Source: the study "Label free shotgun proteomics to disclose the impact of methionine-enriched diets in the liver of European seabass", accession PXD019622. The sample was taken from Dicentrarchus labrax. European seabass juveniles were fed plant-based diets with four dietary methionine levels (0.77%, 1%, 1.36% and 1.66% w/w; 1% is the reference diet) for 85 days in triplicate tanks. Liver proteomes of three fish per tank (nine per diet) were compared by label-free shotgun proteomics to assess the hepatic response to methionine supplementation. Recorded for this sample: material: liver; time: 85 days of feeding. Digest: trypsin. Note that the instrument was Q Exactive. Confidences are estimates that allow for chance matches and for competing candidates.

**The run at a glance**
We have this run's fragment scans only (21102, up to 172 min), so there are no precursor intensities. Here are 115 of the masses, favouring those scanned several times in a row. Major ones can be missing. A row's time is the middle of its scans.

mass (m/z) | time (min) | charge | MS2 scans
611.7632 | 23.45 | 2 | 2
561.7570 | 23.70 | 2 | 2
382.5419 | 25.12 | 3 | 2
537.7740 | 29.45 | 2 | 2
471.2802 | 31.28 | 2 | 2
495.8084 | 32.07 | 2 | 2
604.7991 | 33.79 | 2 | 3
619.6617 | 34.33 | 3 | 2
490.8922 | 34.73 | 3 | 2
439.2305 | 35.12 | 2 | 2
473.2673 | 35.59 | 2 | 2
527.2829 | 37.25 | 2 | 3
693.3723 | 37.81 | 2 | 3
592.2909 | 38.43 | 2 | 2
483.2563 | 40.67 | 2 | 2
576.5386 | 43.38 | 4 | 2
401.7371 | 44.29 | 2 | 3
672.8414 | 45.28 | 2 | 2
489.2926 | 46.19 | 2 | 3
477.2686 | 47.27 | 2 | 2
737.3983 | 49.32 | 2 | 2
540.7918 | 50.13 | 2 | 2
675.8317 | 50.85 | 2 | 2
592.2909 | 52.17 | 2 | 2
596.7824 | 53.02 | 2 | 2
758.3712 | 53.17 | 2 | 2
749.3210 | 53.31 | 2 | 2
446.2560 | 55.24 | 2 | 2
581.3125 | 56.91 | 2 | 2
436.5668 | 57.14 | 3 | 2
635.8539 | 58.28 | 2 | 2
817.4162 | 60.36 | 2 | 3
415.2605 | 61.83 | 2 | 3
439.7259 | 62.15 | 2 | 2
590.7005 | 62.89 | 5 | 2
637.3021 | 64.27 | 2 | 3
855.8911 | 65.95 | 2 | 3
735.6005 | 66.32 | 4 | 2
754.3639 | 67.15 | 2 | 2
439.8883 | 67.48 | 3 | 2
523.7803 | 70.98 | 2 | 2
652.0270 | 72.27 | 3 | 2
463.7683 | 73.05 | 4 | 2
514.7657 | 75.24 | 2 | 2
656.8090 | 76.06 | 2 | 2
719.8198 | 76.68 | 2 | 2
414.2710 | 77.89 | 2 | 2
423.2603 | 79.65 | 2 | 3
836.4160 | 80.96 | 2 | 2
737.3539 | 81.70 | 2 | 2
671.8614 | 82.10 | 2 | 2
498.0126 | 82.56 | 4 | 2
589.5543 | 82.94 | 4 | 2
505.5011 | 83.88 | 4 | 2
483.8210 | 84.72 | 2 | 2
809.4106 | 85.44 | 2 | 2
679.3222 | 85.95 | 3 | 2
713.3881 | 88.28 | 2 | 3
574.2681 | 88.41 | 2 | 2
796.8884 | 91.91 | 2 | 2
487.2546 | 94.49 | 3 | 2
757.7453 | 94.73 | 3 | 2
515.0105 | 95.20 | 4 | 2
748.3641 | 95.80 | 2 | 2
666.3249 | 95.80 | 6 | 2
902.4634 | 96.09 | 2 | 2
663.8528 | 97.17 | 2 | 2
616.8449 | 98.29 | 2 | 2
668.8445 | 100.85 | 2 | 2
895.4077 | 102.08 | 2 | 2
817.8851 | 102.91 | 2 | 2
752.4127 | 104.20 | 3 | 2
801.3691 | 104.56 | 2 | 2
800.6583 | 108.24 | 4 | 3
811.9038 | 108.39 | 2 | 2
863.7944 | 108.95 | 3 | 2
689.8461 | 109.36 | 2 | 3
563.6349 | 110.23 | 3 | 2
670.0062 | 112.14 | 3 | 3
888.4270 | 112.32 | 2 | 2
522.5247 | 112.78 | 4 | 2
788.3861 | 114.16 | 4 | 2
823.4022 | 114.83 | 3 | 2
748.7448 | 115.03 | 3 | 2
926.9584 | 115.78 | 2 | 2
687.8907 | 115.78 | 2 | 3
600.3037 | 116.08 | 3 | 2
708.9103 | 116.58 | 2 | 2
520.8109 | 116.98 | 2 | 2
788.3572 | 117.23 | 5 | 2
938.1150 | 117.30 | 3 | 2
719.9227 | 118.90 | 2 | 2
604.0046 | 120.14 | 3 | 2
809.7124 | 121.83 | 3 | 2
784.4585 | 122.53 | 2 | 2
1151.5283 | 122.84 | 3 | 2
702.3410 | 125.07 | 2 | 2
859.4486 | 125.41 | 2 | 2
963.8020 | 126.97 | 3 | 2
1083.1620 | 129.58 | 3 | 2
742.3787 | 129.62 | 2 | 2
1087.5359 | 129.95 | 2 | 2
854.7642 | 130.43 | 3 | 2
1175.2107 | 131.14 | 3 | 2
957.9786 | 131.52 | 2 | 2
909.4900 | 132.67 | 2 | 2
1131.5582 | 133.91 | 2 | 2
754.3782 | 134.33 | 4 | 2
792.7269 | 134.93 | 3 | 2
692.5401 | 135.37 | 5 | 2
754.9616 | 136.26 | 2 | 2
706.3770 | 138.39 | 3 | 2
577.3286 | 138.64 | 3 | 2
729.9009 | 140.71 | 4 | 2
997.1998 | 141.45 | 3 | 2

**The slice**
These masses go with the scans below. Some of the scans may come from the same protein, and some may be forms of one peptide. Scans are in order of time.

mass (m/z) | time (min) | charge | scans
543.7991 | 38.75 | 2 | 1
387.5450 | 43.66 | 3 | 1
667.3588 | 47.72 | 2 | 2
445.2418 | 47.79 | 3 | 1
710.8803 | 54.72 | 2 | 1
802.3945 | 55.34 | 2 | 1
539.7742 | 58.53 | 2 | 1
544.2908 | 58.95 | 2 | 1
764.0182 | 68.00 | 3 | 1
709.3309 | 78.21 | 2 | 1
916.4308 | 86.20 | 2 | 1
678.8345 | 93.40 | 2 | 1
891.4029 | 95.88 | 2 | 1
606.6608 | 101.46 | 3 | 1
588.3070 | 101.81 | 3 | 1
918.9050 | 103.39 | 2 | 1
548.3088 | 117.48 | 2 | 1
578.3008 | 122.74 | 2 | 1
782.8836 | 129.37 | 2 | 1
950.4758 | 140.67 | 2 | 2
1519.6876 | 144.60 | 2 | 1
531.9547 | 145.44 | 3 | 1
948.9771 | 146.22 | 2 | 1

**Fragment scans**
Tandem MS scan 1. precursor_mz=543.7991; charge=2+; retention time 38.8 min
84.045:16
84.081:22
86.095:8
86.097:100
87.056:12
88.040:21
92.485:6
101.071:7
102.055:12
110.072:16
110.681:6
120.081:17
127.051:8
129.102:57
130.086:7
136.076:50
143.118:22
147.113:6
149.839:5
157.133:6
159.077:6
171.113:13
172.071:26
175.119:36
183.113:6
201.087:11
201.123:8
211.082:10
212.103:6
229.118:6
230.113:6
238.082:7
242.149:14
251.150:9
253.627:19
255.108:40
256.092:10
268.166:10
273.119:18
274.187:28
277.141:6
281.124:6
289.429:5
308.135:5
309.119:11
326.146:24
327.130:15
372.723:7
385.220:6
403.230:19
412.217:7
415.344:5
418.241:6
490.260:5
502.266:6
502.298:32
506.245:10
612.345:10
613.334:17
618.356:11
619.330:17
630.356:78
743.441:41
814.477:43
ID: NGTAIQVEVR - very high
Matched peaks: [(86.097, "imm(L/I)"), (630.356, "y5"), (814.477, "y7"), (743.441, "y6"), (255.108, "b3-H2O"), (175.119, "y1"), (502.298, "y4"), (274.187, "y2"), (172.071, "b2"), (326.146, "b4-H2O"), (403.230, "y3"), (273.119, "b3"), (613.334, "y5-NH3"), (84.045, "imm(E-H2O)"), (327.130, "b4-NH3"), (242.149, "int(IQ)"), (102.055, "imm(E)"), (87.056, "a1"), (612.345, "y5-H2O"), (256.092, "b3-NH3"), (201.123, "int(VE-CO)"), (101.071, "imm(Q)"), (212.103, "int(GTA-H2O)"), (229.118, "int(VE)"), (230.113, "int(GTA)"), (159.077, "int(GT)"), (385.220, "y3-H2O")]

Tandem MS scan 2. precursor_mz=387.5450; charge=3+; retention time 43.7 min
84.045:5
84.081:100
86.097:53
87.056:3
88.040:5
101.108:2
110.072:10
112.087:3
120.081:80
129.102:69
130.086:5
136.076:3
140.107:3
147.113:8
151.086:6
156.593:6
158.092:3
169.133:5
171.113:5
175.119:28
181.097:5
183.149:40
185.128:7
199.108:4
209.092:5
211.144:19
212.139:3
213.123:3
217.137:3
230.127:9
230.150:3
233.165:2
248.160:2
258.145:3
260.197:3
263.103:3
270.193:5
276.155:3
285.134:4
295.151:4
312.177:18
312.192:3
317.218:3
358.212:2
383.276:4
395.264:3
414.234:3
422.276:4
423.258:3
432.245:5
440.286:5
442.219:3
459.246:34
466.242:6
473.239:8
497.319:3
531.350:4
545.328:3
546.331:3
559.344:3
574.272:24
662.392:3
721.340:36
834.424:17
ID: KTPLFDFHR - very high
Matched peaks: [(84.081, "imm(K-NH3)"), (120.081, "imm(F)"), (86.097, "imm(L/I)"), (183.149, "int(PL-CO)"), (721.340, "y5"), (459.246, "y3"), (175.119, "y1"), (574.272, "y4"), (211.144, "int(PL)"), (312.177, "y2"), (834.424, "y6"), (110.072, "imm(H)"), (230.127, "y3++"), (473.239, "int(PLFD)"), (156.593, "y2++"), (466.242, "y7++"), (171.113, "int(TP-CO)"), (440.286, "b4"), (181.097, "int(TP-H2O)"), (88.040, "imm(D)"), (199.108, "int(TP)"), (295.151, "y2-NH3"), (422.276, "b4-H2O"), (285.134, "int(FH)"), (423.258, "b4-NH3"), (230.150, "b2"), (158.092, "y1-NH3"), (212.139, "b2-H2O"), (312.192, "int(TPL)"), (442.219, "y3-NH3"), (112.087, "imm(R-NH3)"), (263.103, "int(FD)"), (213.123, "b2-NH3"), (358.212, "int(PLF)"), (101.108, "a1")]

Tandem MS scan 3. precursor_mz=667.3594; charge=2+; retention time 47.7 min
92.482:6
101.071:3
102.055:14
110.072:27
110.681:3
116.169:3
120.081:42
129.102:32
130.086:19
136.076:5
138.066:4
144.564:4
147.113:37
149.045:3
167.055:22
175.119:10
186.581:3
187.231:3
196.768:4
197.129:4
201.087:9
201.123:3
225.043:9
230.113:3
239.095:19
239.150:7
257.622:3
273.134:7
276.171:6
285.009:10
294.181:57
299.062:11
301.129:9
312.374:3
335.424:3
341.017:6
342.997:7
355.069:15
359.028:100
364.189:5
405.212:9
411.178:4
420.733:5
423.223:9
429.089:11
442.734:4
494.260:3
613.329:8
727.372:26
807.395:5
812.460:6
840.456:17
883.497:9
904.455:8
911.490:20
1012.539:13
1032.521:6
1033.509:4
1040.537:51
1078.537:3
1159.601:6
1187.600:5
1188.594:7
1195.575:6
ID: VREVENLAEFK - very high
Matched peaks: [(294.181, "y2"), (1040.537, "b9"), (120.081, "imm(F)"), (147.113, "y1"), (129.102, "y1-H2O"), (727.372, "b6"), (911.490, "b8"), (130.086, "y1-NH3"), (840.456, "b7"), (102.055, "imm(E)"), (1012.539, "a9"), (405.212, "y3-H2O"), (883.497, "a8"), (201.087, "int(AE)"), (423.223, "y3"), (613.329, "b5"), (1188.594, "b10 13C"), (239.150, "b2-NH3"), (276.171, "y2-H2O"), (812.460, "a7"), (1159.601, "a10"), (364.189, "b6++"), (1187.600, "b10"), (420.733, "b7++"), (1078.537, "y9"), (494.260, "y4")]

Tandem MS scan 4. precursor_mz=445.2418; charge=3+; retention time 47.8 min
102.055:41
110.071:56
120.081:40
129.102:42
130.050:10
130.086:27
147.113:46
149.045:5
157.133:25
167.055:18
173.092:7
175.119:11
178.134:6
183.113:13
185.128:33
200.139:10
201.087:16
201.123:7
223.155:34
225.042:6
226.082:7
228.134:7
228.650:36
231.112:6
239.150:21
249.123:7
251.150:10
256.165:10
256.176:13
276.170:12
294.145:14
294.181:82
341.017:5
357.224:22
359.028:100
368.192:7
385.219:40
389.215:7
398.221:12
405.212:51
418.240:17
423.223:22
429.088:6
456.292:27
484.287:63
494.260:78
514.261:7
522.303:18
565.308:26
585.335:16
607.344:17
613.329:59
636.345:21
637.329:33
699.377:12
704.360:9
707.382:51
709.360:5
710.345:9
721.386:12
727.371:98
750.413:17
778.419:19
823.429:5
The same neutral mass as scan 3, at another charge and at about the same time. Shared peaks include that scan's b5, b6, y1, y2, y3 and y4.
ID: VREVENLAEFK - very high
Matched peaks: [(727.371, "b6"), (294.181, "y2"), (494.260, "y4"), (484.287, "b4"), (613.329, "b5"), (405.212, "y3-H2O"), (147.113, "y1"), (129.102, "y1-H2O"), (102.055, "imm(E)"), (385.219, "b3"), (120.081, "b2-NH3++"), (185.128, "int(LA)"), (456.292, "a4"), (130.086, "y1-NH3"), (157.133, "int(LA-CO)"), (423.223, "y3"), (357.224, "a3"), (239.150, "b2-NH3"), (607.344, "y5"), (201.087, "int(AE)"), (585.335, "a5"), (256.176, "b2"), (276.170, "y2-H2O"), (699.377, "a6"), (721.386, "y6"), (200.139, "int(NL-CO)"), (704.360, "y6-NH3"), (710.345, "b6-NH3"), (173.092, "int(AE-CO)"), (514.261, "int(REVE)"), (228.134, "int(NL)"), (368.192, "b3-NH3"), (709.360, "b6-H2O"), (823.429, "b7-NH3")]

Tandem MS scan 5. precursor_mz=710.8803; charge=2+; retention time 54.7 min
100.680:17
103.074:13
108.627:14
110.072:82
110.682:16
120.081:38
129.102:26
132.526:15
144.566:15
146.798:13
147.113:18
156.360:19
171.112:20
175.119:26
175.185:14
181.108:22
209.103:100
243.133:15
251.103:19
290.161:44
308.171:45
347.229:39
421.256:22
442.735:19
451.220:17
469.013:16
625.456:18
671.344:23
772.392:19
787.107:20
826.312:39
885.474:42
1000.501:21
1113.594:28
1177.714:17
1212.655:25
ID: HAVLDITPNAVDR - very high
Matched peaks: [(209.103, "b2"), (110.072, "imm(H)"), (308.171, "b3"), (290.161, "b3-H2O"), (885.474, "y8"), (1113.594, "y10"), (175.119, "y1"), (1212.655, "y11"), (671.344, "y6"), (421.256, "b4"), (181.108, "a2"), (1000.501, "y9"), (171.112, "int(AV)"), (772.392, "y7")]

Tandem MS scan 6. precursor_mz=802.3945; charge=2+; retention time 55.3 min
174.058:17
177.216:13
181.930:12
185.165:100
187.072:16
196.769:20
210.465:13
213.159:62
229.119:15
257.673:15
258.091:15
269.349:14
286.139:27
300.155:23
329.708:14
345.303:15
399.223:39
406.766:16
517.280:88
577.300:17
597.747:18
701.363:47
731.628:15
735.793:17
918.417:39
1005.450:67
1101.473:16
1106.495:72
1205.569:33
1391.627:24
ID: VIGEVTSGC[+57.0215]PSPC[+57.0215]LK - very high
Matched peaks: [(185.165, "a2"), (517.280, "y4"), (1106.495, "y10"), (1005.450, "y9"), (213.159, "b2"), (701.363, "y6"), (918.417, "y8"), (399.223, "b4"), (1205.569, "y11"), (286.139, "int(GEV)"), (1391.627, "y13"), (300.155, "int(IGE)"), (187.072, "int(GE)"), (258.091, "int(C[+57.0215]P)"), (229.119, "int(EV)")]

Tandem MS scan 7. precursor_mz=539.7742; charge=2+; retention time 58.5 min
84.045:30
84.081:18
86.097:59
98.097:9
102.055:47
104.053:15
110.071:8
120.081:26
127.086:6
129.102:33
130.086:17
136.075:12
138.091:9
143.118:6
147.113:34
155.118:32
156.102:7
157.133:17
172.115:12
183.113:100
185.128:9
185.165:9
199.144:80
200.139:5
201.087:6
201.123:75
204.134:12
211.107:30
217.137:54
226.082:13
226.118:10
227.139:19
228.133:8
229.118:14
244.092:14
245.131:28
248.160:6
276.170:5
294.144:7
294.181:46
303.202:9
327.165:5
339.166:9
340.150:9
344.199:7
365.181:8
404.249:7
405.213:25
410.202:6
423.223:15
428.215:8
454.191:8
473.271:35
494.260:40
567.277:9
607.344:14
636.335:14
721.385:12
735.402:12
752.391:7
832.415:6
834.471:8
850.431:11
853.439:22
Compared with scan 4, this peptide measures about 255.17 Da lighter. The peaks in common include scan 4's y1, y2, y3, y4, y5 and y6. Moved by the same mass: scan 4's b4 to 229.118 (b2 here).
ID: EVENLAEFK - very high
Matched peaks: [(201.123, "a2"), (86.097, "imm(L/I)"), (102.055, "a1"), (294.181, "y2"), (494.260, "y4"), (147.113, "y1"), (129.102, "y1-H2O"), (211.107, "b2-H2O"), (84.045, "imm(E-H2O)"), (120.081, "imm(F)"), (405.213, "y3-H2O"), (84.081, "imm(K-NH3)"), (130.086, "y1-NH3"), (423.223, "y3"), (229.118, "b2"), (607.344, "y5"), (721.385, "y6"), (850.431, "y7"), (567.277, "b5-H2O"), (340.150, "b3-H2O"), (454.191, "b4-H2O"), (428.215, "int(ENLA)"), (832.415, "y7-H2O"), (276.170, "y2-H2O")]

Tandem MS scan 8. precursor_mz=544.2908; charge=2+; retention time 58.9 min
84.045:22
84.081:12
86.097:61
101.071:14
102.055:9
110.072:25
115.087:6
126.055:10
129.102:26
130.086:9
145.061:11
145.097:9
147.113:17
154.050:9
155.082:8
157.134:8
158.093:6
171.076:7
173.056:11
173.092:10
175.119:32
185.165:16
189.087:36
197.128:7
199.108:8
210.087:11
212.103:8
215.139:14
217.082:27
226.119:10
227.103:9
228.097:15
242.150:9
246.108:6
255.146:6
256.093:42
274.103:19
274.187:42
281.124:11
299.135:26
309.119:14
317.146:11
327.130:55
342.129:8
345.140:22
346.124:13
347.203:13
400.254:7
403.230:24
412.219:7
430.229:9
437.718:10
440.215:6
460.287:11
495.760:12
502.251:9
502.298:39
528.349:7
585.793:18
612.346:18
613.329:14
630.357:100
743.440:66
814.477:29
Relative to scan 1, the neutral mass is about 0.98 Da heavier. The peaks in common include scan 1's y1, y2, y3, y4, y5, y6 and y7. Shifted by that mass: scan 1's b2 to 173.056, b3 to 274.103.
ID: N[+0.9840]GTAIQVEVR - very high
Matched peaks: [(630.357, "y5"), (743.440, "y6"), (86.097, "imm(L/I)"), (327.130, "b4-H2O"), (256.093, "b3-H2O"), (274.187, "y2"), (502.298, "y4"), (175.119, "y1"), (814.477, "y7"), (403.230, "y3"), (345.140, "b4"), (84.045, "imm(E-H2O)"), (274.103, "b3"), (612.346, "y5-H2O"), (613.329, "y5-NH3"), (101.071, "imm(Q)"), (173.056, "b2"), (145.061, "a2"), (317.146, "a4"), (173.092, "int(TA)"), (242.150, "int(IQ)"), (145.097, "int(TA-CO)"), (102.055, "imm(E)"), (155.082, "int(TA-H2O)"), (440.215, "b5-H2O"), (158.093, "y1-NH3"), (246.108, "a3")]

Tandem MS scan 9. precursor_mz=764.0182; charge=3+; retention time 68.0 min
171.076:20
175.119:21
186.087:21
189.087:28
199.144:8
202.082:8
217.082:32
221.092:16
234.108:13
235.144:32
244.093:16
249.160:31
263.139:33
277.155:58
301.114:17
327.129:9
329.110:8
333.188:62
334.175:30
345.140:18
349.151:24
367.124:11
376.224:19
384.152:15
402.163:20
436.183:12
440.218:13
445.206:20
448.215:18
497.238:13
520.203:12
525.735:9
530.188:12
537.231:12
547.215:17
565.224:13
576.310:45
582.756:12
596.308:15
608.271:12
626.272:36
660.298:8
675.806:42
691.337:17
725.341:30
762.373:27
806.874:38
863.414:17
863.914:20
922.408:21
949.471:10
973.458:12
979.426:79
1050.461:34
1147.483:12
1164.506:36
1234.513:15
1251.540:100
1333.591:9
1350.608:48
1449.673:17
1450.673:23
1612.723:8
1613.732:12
ID: TDQGYLYVVSNAGC[+57.0215]ADKDSAR - very high
Matched peaks: [(1251.540, "y12"), (979.426, "y9"), (333.188, "y3"), (277.155, "int(YL)"), (1350.608, "y13"), (576.310, "y5"), (675.806, "y13++"), (806.874, "y15++"), (626.272, "y12++"), (1164.506, "y11"), (1050.461, "y10"), (263.139, "int(YV)"), (217.082, "b2"), (235.144, "int(YV-CO)"), (249.160, "int(YL-CO)"), (334.175, "int(GYL)"), (725.341, "y14++"), (189.087, "a2"), (762.373, "y7"), (349.151, "int(QGY)"), (1450.673, "y14 13C"), (175.119, "y1"), (922.408, "y8"), (186.087, "int(QG)"), (863.914, "y16++ 13C"), (402.163, "b4"), (376.224, "int(LYV)"), (448.215, "y4"), (345.140, "b3"), (301.114, "int(DQG)"), (691.337, "y6"), (547.215, "b5-H2O"), (1449.673, "y14"), (863.414, "y16++"), (244.093, "int(DQ)"), (221.092, "int(GY)"), (384.152, "b4-H2O"), (1234.513, "y12-NH3"), (497.238, "int(GYLY)"), (440.218, "int(YLY)"), (565.224, "b5"), (537.231, "a5"), (973.458, "y18++"), (582.756, "y11++"), (1147.483, "y11-NH3"), (525.735, "y10++"), (327.129, "b3-H2O"), (1333.591, "y13-NH3"), (199.144, "int(VV)"), (202.082, "int(SN)"), (660.298, "b6-H2O")]

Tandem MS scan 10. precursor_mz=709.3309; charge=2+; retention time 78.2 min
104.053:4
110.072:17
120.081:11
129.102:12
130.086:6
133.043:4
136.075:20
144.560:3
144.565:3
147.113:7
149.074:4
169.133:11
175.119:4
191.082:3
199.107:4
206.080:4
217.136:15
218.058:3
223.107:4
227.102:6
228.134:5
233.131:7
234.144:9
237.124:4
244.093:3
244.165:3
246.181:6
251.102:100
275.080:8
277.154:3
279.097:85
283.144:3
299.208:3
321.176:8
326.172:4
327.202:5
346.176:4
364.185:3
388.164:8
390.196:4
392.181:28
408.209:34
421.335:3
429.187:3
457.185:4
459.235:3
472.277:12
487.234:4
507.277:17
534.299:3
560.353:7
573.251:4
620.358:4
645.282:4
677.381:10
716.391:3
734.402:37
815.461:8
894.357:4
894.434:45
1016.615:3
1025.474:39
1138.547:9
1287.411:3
ID: DYIMC[+57.0215]GGLVSSSK at M+1 - very high
Matched peaks: [(251.102, "a2"), (279.097, "b2"), (894.434, "y9"), (1025.474, "y10"), (734.402, "y8"), (408.209, "y4"), (392.181, "b3"), (136.075, "imm(Y)"), (507.277, "y5"), (129.102, "y1-H2O"), (677.381, "y7"), (1138.547, "y11"), (234.144, "y2"), (388.164, "int(C[+57.0215]GGL)"), (275.080, "int(C[+57.0215]GG)"), (321.176, "y3"), (147.113, "y1"), (130.086, "y1-NH3"), (327.202, "int(GGLV)"), (228.134, "int(GGL)"), (104.053, "imm(M)"), (390.196, "y4-H2O"), (620.358, "y6"), (133.043, "imm(C(cam))"), (277.154, "int(YI)"), (716.391, "y8-H2O"), (218.058, "int(C[+57.0215]G)"), (364.185, "a3")]

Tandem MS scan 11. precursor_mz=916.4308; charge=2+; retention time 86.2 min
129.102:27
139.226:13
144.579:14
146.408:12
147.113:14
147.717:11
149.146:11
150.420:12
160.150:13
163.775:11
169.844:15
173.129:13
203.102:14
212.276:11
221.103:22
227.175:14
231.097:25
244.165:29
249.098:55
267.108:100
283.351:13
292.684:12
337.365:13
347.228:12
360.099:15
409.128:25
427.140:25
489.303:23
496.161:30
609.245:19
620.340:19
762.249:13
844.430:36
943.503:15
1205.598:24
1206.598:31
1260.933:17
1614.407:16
ID: EHC[+57.0215]SIFDVSHMLQTK - very high
Matched peaks: [(267.108, "b2"), (249.098, "b2-H2O"), (844.430, "y7"), (1206.598, "y10 13C"), (496.161, "b4-H2O"), (129.102, "y1-H2O"), (427.140, "b3"), (409.128, "b3-H2O"), (1205.598, "y10"), (489.303, "y4"), (609.245, "b5-H2O"), (620.340, "y5"), (943.503, "y8"), (147.113, "y1")]

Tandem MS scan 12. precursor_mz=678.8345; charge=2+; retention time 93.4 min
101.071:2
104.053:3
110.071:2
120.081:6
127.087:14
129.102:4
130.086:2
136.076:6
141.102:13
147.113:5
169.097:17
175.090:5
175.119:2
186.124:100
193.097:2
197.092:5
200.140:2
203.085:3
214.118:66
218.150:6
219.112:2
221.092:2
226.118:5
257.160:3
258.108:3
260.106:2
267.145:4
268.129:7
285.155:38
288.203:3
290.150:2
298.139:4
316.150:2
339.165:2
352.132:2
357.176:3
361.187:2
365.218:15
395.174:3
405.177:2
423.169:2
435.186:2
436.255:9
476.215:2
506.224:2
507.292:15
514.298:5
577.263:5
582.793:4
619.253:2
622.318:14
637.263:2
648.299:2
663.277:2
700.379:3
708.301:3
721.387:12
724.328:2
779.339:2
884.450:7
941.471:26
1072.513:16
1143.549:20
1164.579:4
ID: NVAMGYVDAAFAK - very high
Matched peaks: [(186.124, "a2"), (214.118, "b2"), (285.155, "b3"), (941.471, "y9"), (1143.549, "y11"), (1072.513, "y10"), (365.218, "y3"), (507.292, "y5"), (622.318, "y6"), (721.387, "y7"), (436.255, "y4"), (268.129, "b3-NH3"), (884.450, "y8"), (218.150, "y2"), (120.081, "imm(F)"), (136.076, "imm(Y)"), (147.113, "y1"), (197.092, "b2-NH3"), (175.090, "int(AM-CO)"), (129.102, "y1-H2O"), (267.145, "b3-H2O"), (258.108, "int(DAA)"), (104.053, "imm(M)"), (203.085, "int(AM)"), (357.176, "int(VDAA)"), (257.160, "a3"), (352.132, "int(MGY)"), (405.177, "int(DAAF)"), (290.150, "int(AAF)"), (260.106, "int(AMG)"), (130.086, "y1-NH3"), (221.092, "int(GY)"), (619.253, "b6-NH3"), (200.140, "y2-H2O"), (435.186, "int(GYVD)"), (219.112, "int(AF)"), (193.097, "int(GY-CO)"), (423.169, "int(AMGY)"), (361.187, "int(AAFA)")]

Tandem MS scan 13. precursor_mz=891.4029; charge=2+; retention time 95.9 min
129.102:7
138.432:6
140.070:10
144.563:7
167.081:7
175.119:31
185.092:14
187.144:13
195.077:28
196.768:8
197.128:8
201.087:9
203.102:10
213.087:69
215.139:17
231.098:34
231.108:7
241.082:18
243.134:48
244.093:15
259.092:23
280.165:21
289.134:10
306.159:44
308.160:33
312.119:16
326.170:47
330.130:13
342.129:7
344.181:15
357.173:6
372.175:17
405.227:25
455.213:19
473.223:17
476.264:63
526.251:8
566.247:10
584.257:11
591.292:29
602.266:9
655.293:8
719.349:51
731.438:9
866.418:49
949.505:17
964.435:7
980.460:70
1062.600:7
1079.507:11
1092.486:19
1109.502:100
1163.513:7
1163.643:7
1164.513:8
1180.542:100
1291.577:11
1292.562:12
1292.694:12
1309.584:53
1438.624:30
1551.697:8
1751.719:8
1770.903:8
ID: ETLEEAENFQDAVMR - very high
Matched peaks: [(1180.542, "y10"), (1109.502, "y9"), (980.460, "y8"), (213.087, "b2-H2O"), (476.264, "y4"), (1309.584, "y11"), (719.349, "y6"), (866.418, "y7"), (243.134, "int(LE)"), (326.170, "b3-H2O"), (306.159, "y2"), (231.098, "b2"), (175.119, "y1"), (1438.624, "y12"), (591.292, "y5"), (405.227, "y3"), (259.092, "int(EE)"), (455.213, "b4-H2O"), (1092.486, "y9-NH3"), (241.082, "int(EE-H2O)"), (215.139, "int(TL)"), (473.223, "b4"), (372.175, "int(LEE)"), (312.119, "int(EEA-H2O)"), (344.181, "b3"), (244.093, "int(EN)"), (187.144, "int(TL-CO)"), (330.130, "int(EEA)"), (1292.562, "y11-NH3"), (1291.577, "y11-H2O"), (584.257, "b5-H2O"), (289.134, "y2-NH3"), (203.102, "a2"), (602.266, "b5"), (201.087, "int(EA)"), (1164.513, "y10-NH3 13C"), (197.128, "int(TL-H2O)"), (655.293, "y11++"), (1551.697, "y13"), (1163.513, "y10-NH3")]

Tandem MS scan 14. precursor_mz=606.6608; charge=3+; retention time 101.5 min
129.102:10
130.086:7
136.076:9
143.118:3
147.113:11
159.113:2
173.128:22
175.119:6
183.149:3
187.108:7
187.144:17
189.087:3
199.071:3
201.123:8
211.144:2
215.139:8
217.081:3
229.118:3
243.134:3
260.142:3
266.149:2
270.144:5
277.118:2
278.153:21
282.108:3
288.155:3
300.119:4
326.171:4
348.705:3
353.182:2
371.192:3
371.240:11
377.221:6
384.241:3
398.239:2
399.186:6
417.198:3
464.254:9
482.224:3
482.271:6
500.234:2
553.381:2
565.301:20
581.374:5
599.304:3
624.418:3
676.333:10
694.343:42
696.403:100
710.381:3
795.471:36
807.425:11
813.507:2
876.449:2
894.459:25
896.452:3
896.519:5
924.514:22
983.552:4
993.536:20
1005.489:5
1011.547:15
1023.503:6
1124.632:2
ID: TIRPLDVESIETSVMK - very high
Matched peaks: [(696.403, "b6"), (694.343, "y6"), (795.471, "b7"), (894.459, "y8"), (924.514, "b8"), (173.128, "int(SI-CO)"), (278.153, "y2"), (993.536, "b9-H2O"), (565.301, "y5"), (187.144, "a2"), (1011.547, "b9"), (147.113, "y1"), (371.240, "b3"), (807.425, "y7"), (129.102, "y1-H2O"), (676.333, "y6-H2O"), (464.254, "y4"), (201.123, "int(SI)"), (215.139, "b2"), (130.086, "y1-NH3"), (187.108, "int(SV)"), (1023.503, "y9"), (482.271, "int(RPLD)"), (377.221, "y3"), (270.144, "int(TSV-H2O)"), (581.374, "b5"), (1005.489, "y9-H2O"), (896.519, "a8"), (326.171, "int(PLD)"), (983.552, "a9"), (288.155, "int(TSV)"), (183.149, "int(PL-CO)"), (229.118, "int(LD)"), (348.705, "b6++"), (199.071, "int(ES-H2O)"), (189.087, "int(TS)"), (243.134, "int(IE)"), (260.142, "y2-H2O"), (417.198, "int(ETSV)"), (217.081, "int(ES)"), (398.239, "b7++"), (876.449, "y8-H2O"), (1124.632, "b10"), (211.144, "int(PL)"), (553.381, "a5"), (159.113, "int(SV-CO)")]

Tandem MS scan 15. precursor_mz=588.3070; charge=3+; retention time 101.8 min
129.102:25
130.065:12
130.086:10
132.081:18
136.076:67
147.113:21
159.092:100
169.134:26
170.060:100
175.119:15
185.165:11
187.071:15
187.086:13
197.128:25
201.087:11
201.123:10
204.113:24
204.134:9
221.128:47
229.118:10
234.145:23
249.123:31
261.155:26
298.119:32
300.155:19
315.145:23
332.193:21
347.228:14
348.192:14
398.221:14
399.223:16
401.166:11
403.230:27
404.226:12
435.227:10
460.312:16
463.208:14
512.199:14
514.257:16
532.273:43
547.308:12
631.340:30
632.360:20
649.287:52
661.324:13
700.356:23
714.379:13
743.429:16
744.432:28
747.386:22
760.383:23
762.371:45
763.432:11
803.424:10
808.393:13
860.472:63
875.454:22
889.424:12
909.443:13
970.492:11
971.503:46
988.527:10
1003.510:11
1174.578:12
ID: LPGTIYSAAEEVEAAGGK - high
Matched peaks: [(136.076, "imm(Y)"), (532.273, "y6"), (631.340, "y7"), (403.230, "y5"), (261.155, "y3"), (129.102, "y1-H2O"), (760.383, "y8"), (332.193, "y4"), (147.113, "y1"), (300.155, "int(VEA)"), (514.257, "y6-H2O"), (714.379, "b7-H2O"), (889.424, "y9"), (401.166, "int(AAEE)"), (1003.510, "b10"), (435.227, "int(GTIY)"), (803.424, "b8"), (130.086, "y1-NH3"), (204.134, "y2")]

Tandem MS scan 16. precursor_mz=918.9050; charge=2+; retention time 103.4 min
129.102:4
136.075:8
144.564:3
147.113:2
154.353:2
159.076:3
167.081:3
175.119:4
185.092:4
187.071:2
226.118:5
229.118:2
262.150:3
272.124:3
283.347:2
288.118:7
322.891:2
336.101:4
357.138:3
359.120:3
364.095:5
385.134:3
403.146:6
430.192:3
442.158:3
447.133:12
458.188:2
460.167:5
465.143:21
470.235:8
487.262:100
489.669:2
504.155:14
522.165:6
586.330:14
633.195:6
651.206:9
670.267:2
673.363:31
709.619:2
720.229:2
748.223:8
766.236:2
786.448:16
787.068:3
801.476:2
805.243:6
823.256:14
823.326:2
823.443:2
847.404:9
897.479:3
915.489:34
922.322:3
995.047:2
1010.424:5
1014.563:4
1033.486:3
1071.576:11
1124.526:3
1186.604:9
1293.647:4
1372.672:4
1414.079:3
ID: C[+39.9949]GYTGEDGVEISVPQSR - high
Matched peaks: [(487.262, "y4"), (915.489, "y8"), (673.363, "y6"), (465.143, "b4"), (786.448, "y7"), (504.155, "b5-H2O"), (586.330, "y5"), (823.256, "b8"), (447.133, "b4-H2O"), (1071.576, "y10"), (651.206, "b6"), (1186.604, "y11"), (847.404, "y16++"), (748.223, "b7-H2O"), (136.075, "imm(Y)"), (470.235, "y4-NH3"), (288.118, "int(TGE)"), (805.243, "b8-H2O"), (403.146, "int(TGED)"), (633.195, "b6-H2O"), (522.165, "b5"), (226.118, "int(PQ)"), (364.095, "b3"), (336.101, "a3"), (1372.672, "y13"), (1014.563, "y9"), (175.119, "y1"), (359.120, "int(GEDG)"), (272.124, "int(DGV)"), (922.322, "b9"), (159.076, "int(TG)"), (897.479, "y8-H2O"), (262.150, "y2"), (229.118, "int(VE)"), (187.071, "int(GE)"), (766.236, "b7")]

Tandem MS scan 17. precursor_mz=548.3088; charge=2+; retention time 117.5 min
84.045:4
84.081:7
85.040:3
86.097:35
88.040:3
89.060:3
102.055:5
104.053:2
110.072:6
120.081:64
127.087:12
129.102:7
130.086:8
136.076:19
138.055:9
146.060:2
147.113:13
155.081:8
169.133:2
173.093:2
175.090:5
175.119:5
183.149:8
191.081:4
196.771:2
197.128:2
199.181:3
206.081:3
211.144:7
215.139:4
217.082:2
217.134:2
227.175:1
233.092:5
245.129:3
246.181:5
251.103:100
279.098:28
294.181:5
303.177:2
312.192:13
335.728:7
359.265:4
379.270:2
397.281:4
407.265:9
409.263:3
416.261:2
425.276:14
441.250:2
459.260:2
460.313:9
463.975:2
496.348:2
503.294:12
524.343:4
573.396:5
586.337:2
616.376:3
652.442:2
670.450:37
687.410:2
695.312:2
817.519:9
ID: DYFPITLVK - very high
Matched peaks: [(251.103, "a2"), (120.081, "imm(F)"), (670.450, "y6"), (86.097, "imm(L/I)"), (279.098, "b2"), (136.076, "imm(Y)"), (425.276, "int(PITL)"), (312.192, "int(PIT)"), (147.113, "y1"), (817.519, "y7"), (460.313, "y4"), (183.149, "int(PI-CO)"), (130.086, "y1-NH3"), (211.144, "int(PI)"), (335.728, "y6++"), (129.102, "y1-H2O"), (84.081, "imm(K-NH3)"), (246.181, "y2"), (573.396, "y5"), (294.181, "int(PIT-H2O)"), (359.265, "y3"), (215.139, "int(IT)"), (524.343, "int(PITLV)"), (245.129, "int(FP)"), (409.263, "y7++"), (88.040, "a1"), (459.260, "int(FPIT)"), (217.134, "int(FP-CO)"), (197.128, "int(IT-H2O)"), (652.442, "y6-H2O")]

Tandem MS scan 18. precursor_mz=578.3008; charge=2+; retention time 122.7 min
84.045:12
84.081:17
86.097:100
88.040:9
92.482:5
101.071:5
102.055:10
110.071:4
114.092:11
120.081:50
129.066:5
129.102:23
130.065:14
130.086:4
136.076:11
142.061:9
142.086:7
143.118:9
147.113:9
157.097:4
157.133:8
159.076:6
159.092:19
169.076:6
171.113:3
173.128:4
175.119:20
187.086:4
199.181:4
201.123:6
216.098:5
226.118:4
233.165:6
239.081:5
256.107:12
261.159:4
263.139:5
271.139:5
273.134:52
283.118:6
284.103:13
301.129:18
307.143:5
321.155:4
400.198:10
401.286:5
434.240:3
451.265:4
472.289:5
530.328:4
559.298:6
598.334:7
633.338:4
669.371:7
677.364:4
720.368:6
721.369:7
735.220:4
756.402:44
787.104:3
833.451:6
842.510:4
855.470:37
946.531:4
ID: NWVSAFLYR - very high
Matched peaks: [(86.097, "imm(L/I)"), (273.134, "a2"), (120.081, "imm(F)"), (756.402, "y6"), (855.470, "y7"), (175.119, "y1"), (159.092, "imm(W)"), (301.129, "b2"), (284.103, "b2-NH3"), (136.076, "imm(Y)"), (400.198, "b3"), (669.371, "y5"), (598.334, "y4"), (283.118, "b2-H2O"), (159.076, "int(SA)"), (233.165, "int(FL-CO)"), (261.159, "int(FL)"), (451.265, "y3"), (321.155, "y2-NH3"), (434.240, "y3-NH3")]

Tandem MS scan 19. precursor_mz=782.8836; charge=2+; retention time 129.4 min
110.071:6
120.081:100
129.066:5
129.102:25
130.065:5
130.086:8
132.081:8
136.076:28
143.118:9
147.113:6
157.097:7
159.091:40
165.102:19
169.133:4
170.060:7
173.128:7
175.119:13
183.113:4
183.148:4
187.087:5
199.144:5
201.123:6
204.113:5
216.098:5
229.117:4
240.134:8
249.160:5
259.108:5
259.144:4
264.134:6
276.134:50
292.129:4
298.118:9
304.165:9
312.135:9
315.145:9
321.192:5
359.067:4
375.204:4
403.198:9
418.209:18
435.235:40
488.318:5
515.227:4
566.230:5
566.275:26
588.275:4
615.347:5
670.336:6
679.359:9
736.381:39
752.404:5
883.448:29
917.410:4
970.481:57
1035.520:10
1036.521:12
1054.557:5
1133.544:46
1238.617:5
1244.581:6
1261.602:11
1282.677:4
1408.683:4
ID: GVFQYSFGLMPYR - very high
Matched peaks: [(120.081, "imm(F)"), (970.481, "y8"), (276.134, "int(FQ)"), (1133.544, "y9"), (435.235, "y3"), (736.381, "y6"), (883.448, "y7"), (136.076, "imm(Y)"), (566.275, "y4"), (129.102, "a2"), (418.209, "y3-NH3"), (175.119, "y1"), (1261.602, "y10"), (304.165, "b3"), (679.359, "y5"), (157.097, "b2"), (264.134, "int(QY-CO)"), (1244.581, "y10-NH3"), (292.129, "int(QY)"), (1408.683, "y11"), (375.204, "int(VFQ)")]

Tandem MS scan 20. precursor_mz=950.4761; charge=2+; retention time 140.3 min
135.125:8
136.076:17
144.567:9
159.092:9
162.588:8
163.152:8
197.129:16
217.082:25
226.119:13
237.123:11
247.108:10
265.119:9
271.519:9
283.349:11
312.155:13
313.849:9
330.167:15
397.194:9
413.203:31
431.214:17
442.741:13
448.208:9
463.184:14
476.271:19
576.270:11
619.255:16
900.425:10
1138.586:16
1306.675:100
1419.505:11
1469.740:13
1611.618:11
ID: TDITYPAGFMDVISIEK - high
Matched peaks: [(1306.675, "y12"), (413.203, "b4-H2O"), (217.082, "b2"), (476.271, "y4"), (136.076, "imm(Y)"), (431.214, "b4"), (1138.586, "y10"), (619.255, "int(PAGFMD)"), (330.167, "b3"), (226.119, "int(PAG)"), (312.155, "b3-H2O"), (1469.740, "y13"), (576.270, "b5-H2O"), (237.123, "int(TY-CO)"), (247.108, "int(TY-H2O)"), (265.119, "int(TY)")]

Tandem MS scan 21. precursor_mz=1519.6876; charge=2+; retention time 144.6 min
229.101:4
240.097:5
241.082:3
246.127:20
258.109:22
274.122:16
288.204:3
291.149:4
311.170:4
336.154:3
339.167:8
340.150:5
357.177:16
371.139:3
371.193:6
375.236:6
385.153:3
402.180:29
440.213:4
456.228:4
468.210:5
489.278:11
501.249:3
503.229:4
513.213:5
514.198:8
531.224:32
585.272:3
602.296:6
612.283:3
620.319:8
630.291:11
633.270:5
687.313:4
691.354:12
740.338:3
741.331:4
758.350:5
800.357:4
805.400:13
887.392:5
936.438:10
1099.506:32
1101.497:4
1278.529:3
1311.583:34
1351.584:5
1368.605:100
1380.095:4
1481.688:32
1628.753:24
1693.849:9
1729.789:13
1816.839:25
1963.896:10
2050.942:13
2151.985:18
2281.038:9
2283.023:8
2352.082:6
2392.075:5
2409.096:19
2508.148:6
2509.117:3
ID: C[+57.0215]LQEVGAETSFSTFLGPDYMNAMNSLR - very high
Matched peaks: [(1368.605, "y12"), (1311.583, "y11"), (531.224, "b4"), (1481.688, "y13"), (1099.506, "y9"), (402.180, "b3"), (1816.839, "y16"), (1628.753, "y14"), (258.109, "int(QE)"), (246.127, "a2"), (2409.096, "y22"), (2151.985, "y19"), (357.177, "int(QEV)"), (274.122, "b2"), (805.400, "y7"), (2050.942, "y18"), (691.354, "y6"), (630.291, "b5"), (489.278, "y4"), (1963.896, "y17"), (936.438, "y8"), (2281.038, "y20"), (339.167, "int(QEV-H2O)"), (620.319, "y5"), (514.198, "b4-NH3"), (2508.148, "y23"), (2352.082, "y21"), (371.193, "int(LQE)"), (602.296, "a5"), (375.236, "y3"), (887.392, "b8"), (758.350, "b7"), (1351.584, "y12-NH3"), (2392.075, "y22-NH3"), (240.097, "int(QE-H2O)"), (513.213, "b4-H2O"), (503.229, "a4"), (687.313, "b6"), (741.331, "b7-NH3"), (336.154, "int(TSF)"), (612.283, "b5-H2O"), (385.153, "b3-NH3"), (288.204, "y2"), (740.338, "b7-H2O")]

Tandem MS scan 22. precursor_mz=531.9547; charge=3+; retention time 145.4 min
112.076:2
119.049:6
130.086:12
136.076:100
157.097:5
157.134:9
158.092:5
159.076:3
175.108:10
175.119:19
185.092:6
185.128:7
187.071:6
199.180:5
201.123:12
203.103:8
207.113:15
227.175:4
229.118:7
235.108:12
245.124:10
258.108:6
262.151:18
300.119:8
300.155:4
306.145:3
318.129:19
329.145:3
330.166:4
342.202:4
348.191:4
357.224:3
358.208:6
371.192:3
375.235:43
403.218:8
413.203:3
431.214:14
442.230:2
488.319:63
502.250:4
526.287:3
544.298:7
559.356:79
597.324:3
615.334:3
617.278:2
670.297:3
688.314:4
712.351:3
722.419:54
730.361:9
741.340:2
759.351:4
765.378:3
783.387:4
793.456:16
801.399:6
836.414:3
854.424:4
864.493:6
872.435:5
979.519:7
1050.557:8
ID: TTDIIADAAYAILSR - very high
Matched peaks: [(136.076, "imm(Y)"), (559.356, "y5"), (488.319, "y4"), (722.419, "y6"), (375.235, "y3"), (175.119, "y1"), (318.129, "b3"), (262.151, "y2"), (793.456, "y7"), (207.113, "int(AY-CO)"), (431.214, "b4"), (235.108, "int(AY)"), (201.123, "int(LS)"), (175.108, "a2"), (245.124, "y2-NH3"), (730.361, "b7"), (157.134, "int(IA-CO)"), (300.119, "b3-H2O"), (1050.557, "y10"), (203.103, "b2"), (403.218, "a4"), (544.298, "b5"), (979.519, "y9"), (229.118, "int(DI)"), (185.128, "int(IA)"), (801.399, "b8"), (864.493, "y8"), (187.071, "int(AD)"), (358.208, "y3-NH3"), (185.092, "b2-H2O"), (258.108, "int(ADA)"), (872.435, "b9"), (199.180, "int(II-CO)"), (158.092, "y1-NH3"), (783.387, "b8-H2O"), (300.155, "int(IAD)"), (227.175, "int(II)"), (342.202, "int(DII)"), (348.191, "int(YAI)"), (854.424, "b9-H2O"), (330.166, "int(TDI)"), (159.076, "int(AD-CO)"), (306.145, "int(AAY)"), (615.334, "b6"), (329.145, "int(ADAA)"), (712.351, "b7-H2O"), (357.224, "y3-H2O"), (597.324, "b6-H2O"), (371.192, "int(IADA)"), (413.203, "b4-H2O")]

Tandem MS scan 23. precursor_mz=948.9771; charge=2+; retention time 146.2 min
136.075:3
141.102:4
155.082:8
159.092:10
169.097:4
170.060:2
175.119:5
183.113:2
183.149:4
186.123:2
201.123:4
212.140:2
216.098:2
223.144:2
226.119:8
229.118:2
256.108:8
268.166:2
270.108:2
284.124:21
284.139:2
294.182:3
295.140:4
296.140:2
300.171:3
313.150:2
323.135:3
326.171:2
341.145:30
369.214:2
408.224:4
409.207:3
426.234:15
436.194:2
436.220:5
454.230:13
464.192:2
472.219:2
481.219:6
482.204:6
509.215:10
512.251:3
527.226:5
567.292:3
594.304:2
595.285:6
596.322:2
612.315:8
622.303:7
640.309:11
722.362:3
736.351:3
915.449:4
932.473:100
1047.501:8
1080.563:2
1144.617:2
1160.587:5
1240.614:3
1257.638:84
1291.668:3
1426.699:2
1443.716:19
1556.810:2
ID: GPADIWPLDPVNGGWFR - very high
Matched peaks: [(932.473, "y8"), (1257.638, "y11"), (341.145, "b4"), (284.124, "int(PAD)"), (1443.716, "y12"), (426.234, "a5"), (454.230, "b5"), (640.309, "b6"), (159.092, "imm(W)"), (226.119, "b3"), (1047.501, "y9"), (612.315, "a6"), (155.082, "b2"), (1160.587, "y10"), (436.220, "b5-H2O"), (175.119, "y1"), (169.097, "int(PA)"), (201.123, "int(DI-CO)"), (915.449, "y8-NH3"), (141.102, "int(PA-CO)"), (1240.614, "y11-NH3"), (512.251, "int(DIWP)"), (736.351, "y6"), (323.135, "b4-H2O"), (300.171, "int(IW)"), (722.362, "y12++"), (326.171, "int(PLD)"), (1426.699, "y12-NH3"), (284.139, "int(WP)"), (1556.810, "y13"), (313.150, "a4"), (229.118, "int(DI)")]

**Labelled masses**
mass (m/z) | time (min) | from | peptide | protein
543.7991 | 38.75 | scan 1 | NGTAIQVEVR | amt
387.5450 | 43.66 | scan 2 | KTPLFDFHR | amt
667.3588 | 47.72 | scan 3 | VREVENLAEFK | Thioredoxin (A0A8C4ED52)
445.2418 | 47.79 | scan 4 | VREVENLAEFK | Thioredoxin (A0A8C4ED52)
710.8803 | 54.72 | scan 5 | HAVLDITPNAVDR | tjp1a
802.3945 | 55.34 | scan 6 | VIGEVTSGC[+57.0215]PSPC[+57.0215]LK | amt
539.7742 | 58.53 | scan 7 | EVENLAEFK | Thioredoxin (A0A8C4ED52)
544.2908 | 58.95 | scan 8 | N[+0.9840]GTAIQVEVR | amt
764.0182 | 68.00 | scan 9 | TDQGYLYVVSNAGC[+57.0215]ADKDSAR | amt
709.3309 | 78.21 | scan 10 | DYIMC[+57.0215]GGLVSSSK at M+1 | mogat3a
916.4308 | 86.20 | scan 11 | EHC[+57.0215]SIFDVSHMLQTK | amt
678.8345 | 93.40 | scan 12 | NVAMGYVDAAFAK | amt
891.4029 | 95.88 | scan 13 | ETLEEAENFQDAVMR | NAAA
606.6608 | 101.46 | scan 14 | TIRPLDVESIETSVMK | pdhb
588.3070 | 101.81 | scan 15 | LPGTIYSAAEEVEAAGGK | Hydroxysteroid dehydrogenase-like protein 2 (A0A8P4KP60)
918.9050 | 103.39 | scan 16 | C[+39.9949]GYTGEDGVEISVPQSR | amt
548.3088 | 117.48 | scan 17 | DYFPITLVK | mogat3a
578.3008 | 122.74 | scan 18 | NWVSAFLYR | NAAA
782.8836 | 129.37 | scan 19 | GVFQYSFGLMPYR | mogat3a
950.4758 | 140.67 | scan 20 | TDITYPAGFMDVISIEK | rps4x
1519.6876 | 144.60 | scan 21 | C[+57.0215]LQEVGAETSFSTFLGPDYMNAMNSLR | Serotransferrin (C3TVB1)
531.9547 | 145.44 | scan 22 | TTDIIADAAYAILSR | Hydroxysteroid dehydrogenase-like protein 2 (A0A8P4KP60)
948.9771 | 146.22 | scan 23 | GPADIWPLDPVNGGWFR | NAAA

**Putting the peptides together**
- Scans 1, 2, 6, 8, 9, 11, 12 and 16: 7 peptides of Aminomethyltransferase (amt, A0A8P4G6J8). These scans cover residues 112-120, 151-165, 212-232, 300-316, 420-434 and 436-458 of its 479 residues.
- Scans 3, 4 and 7: 2 peptides of Thioredoxin (LOC127379178, A0A8C4ED52). These scans cover residues 2-12 of its 108 residues.
- Scans 10, 17 and 19: 3 peptides of Acyltransferase (mogat3a, A0A8P4KJZ7). These scans cover residues 86-94, 154-166 and 266-278 of its 335 residues.
- Scans 13, 18 and 23: 3 peptides of N-acylethanolamine-hydrolyzing acid amidase (NAAA, E6ZFN9). These scans cover residues 193-201, 211-225 and 256-272 of its 368 residues.
- Scans 15 and 22: 2 peptides of Hydroxysteroid dehydrogenase-like protein 2 (LOC127367653, A0A8P4KP60). These scans cover residues 53-70 and 223-237 of its 415 residues.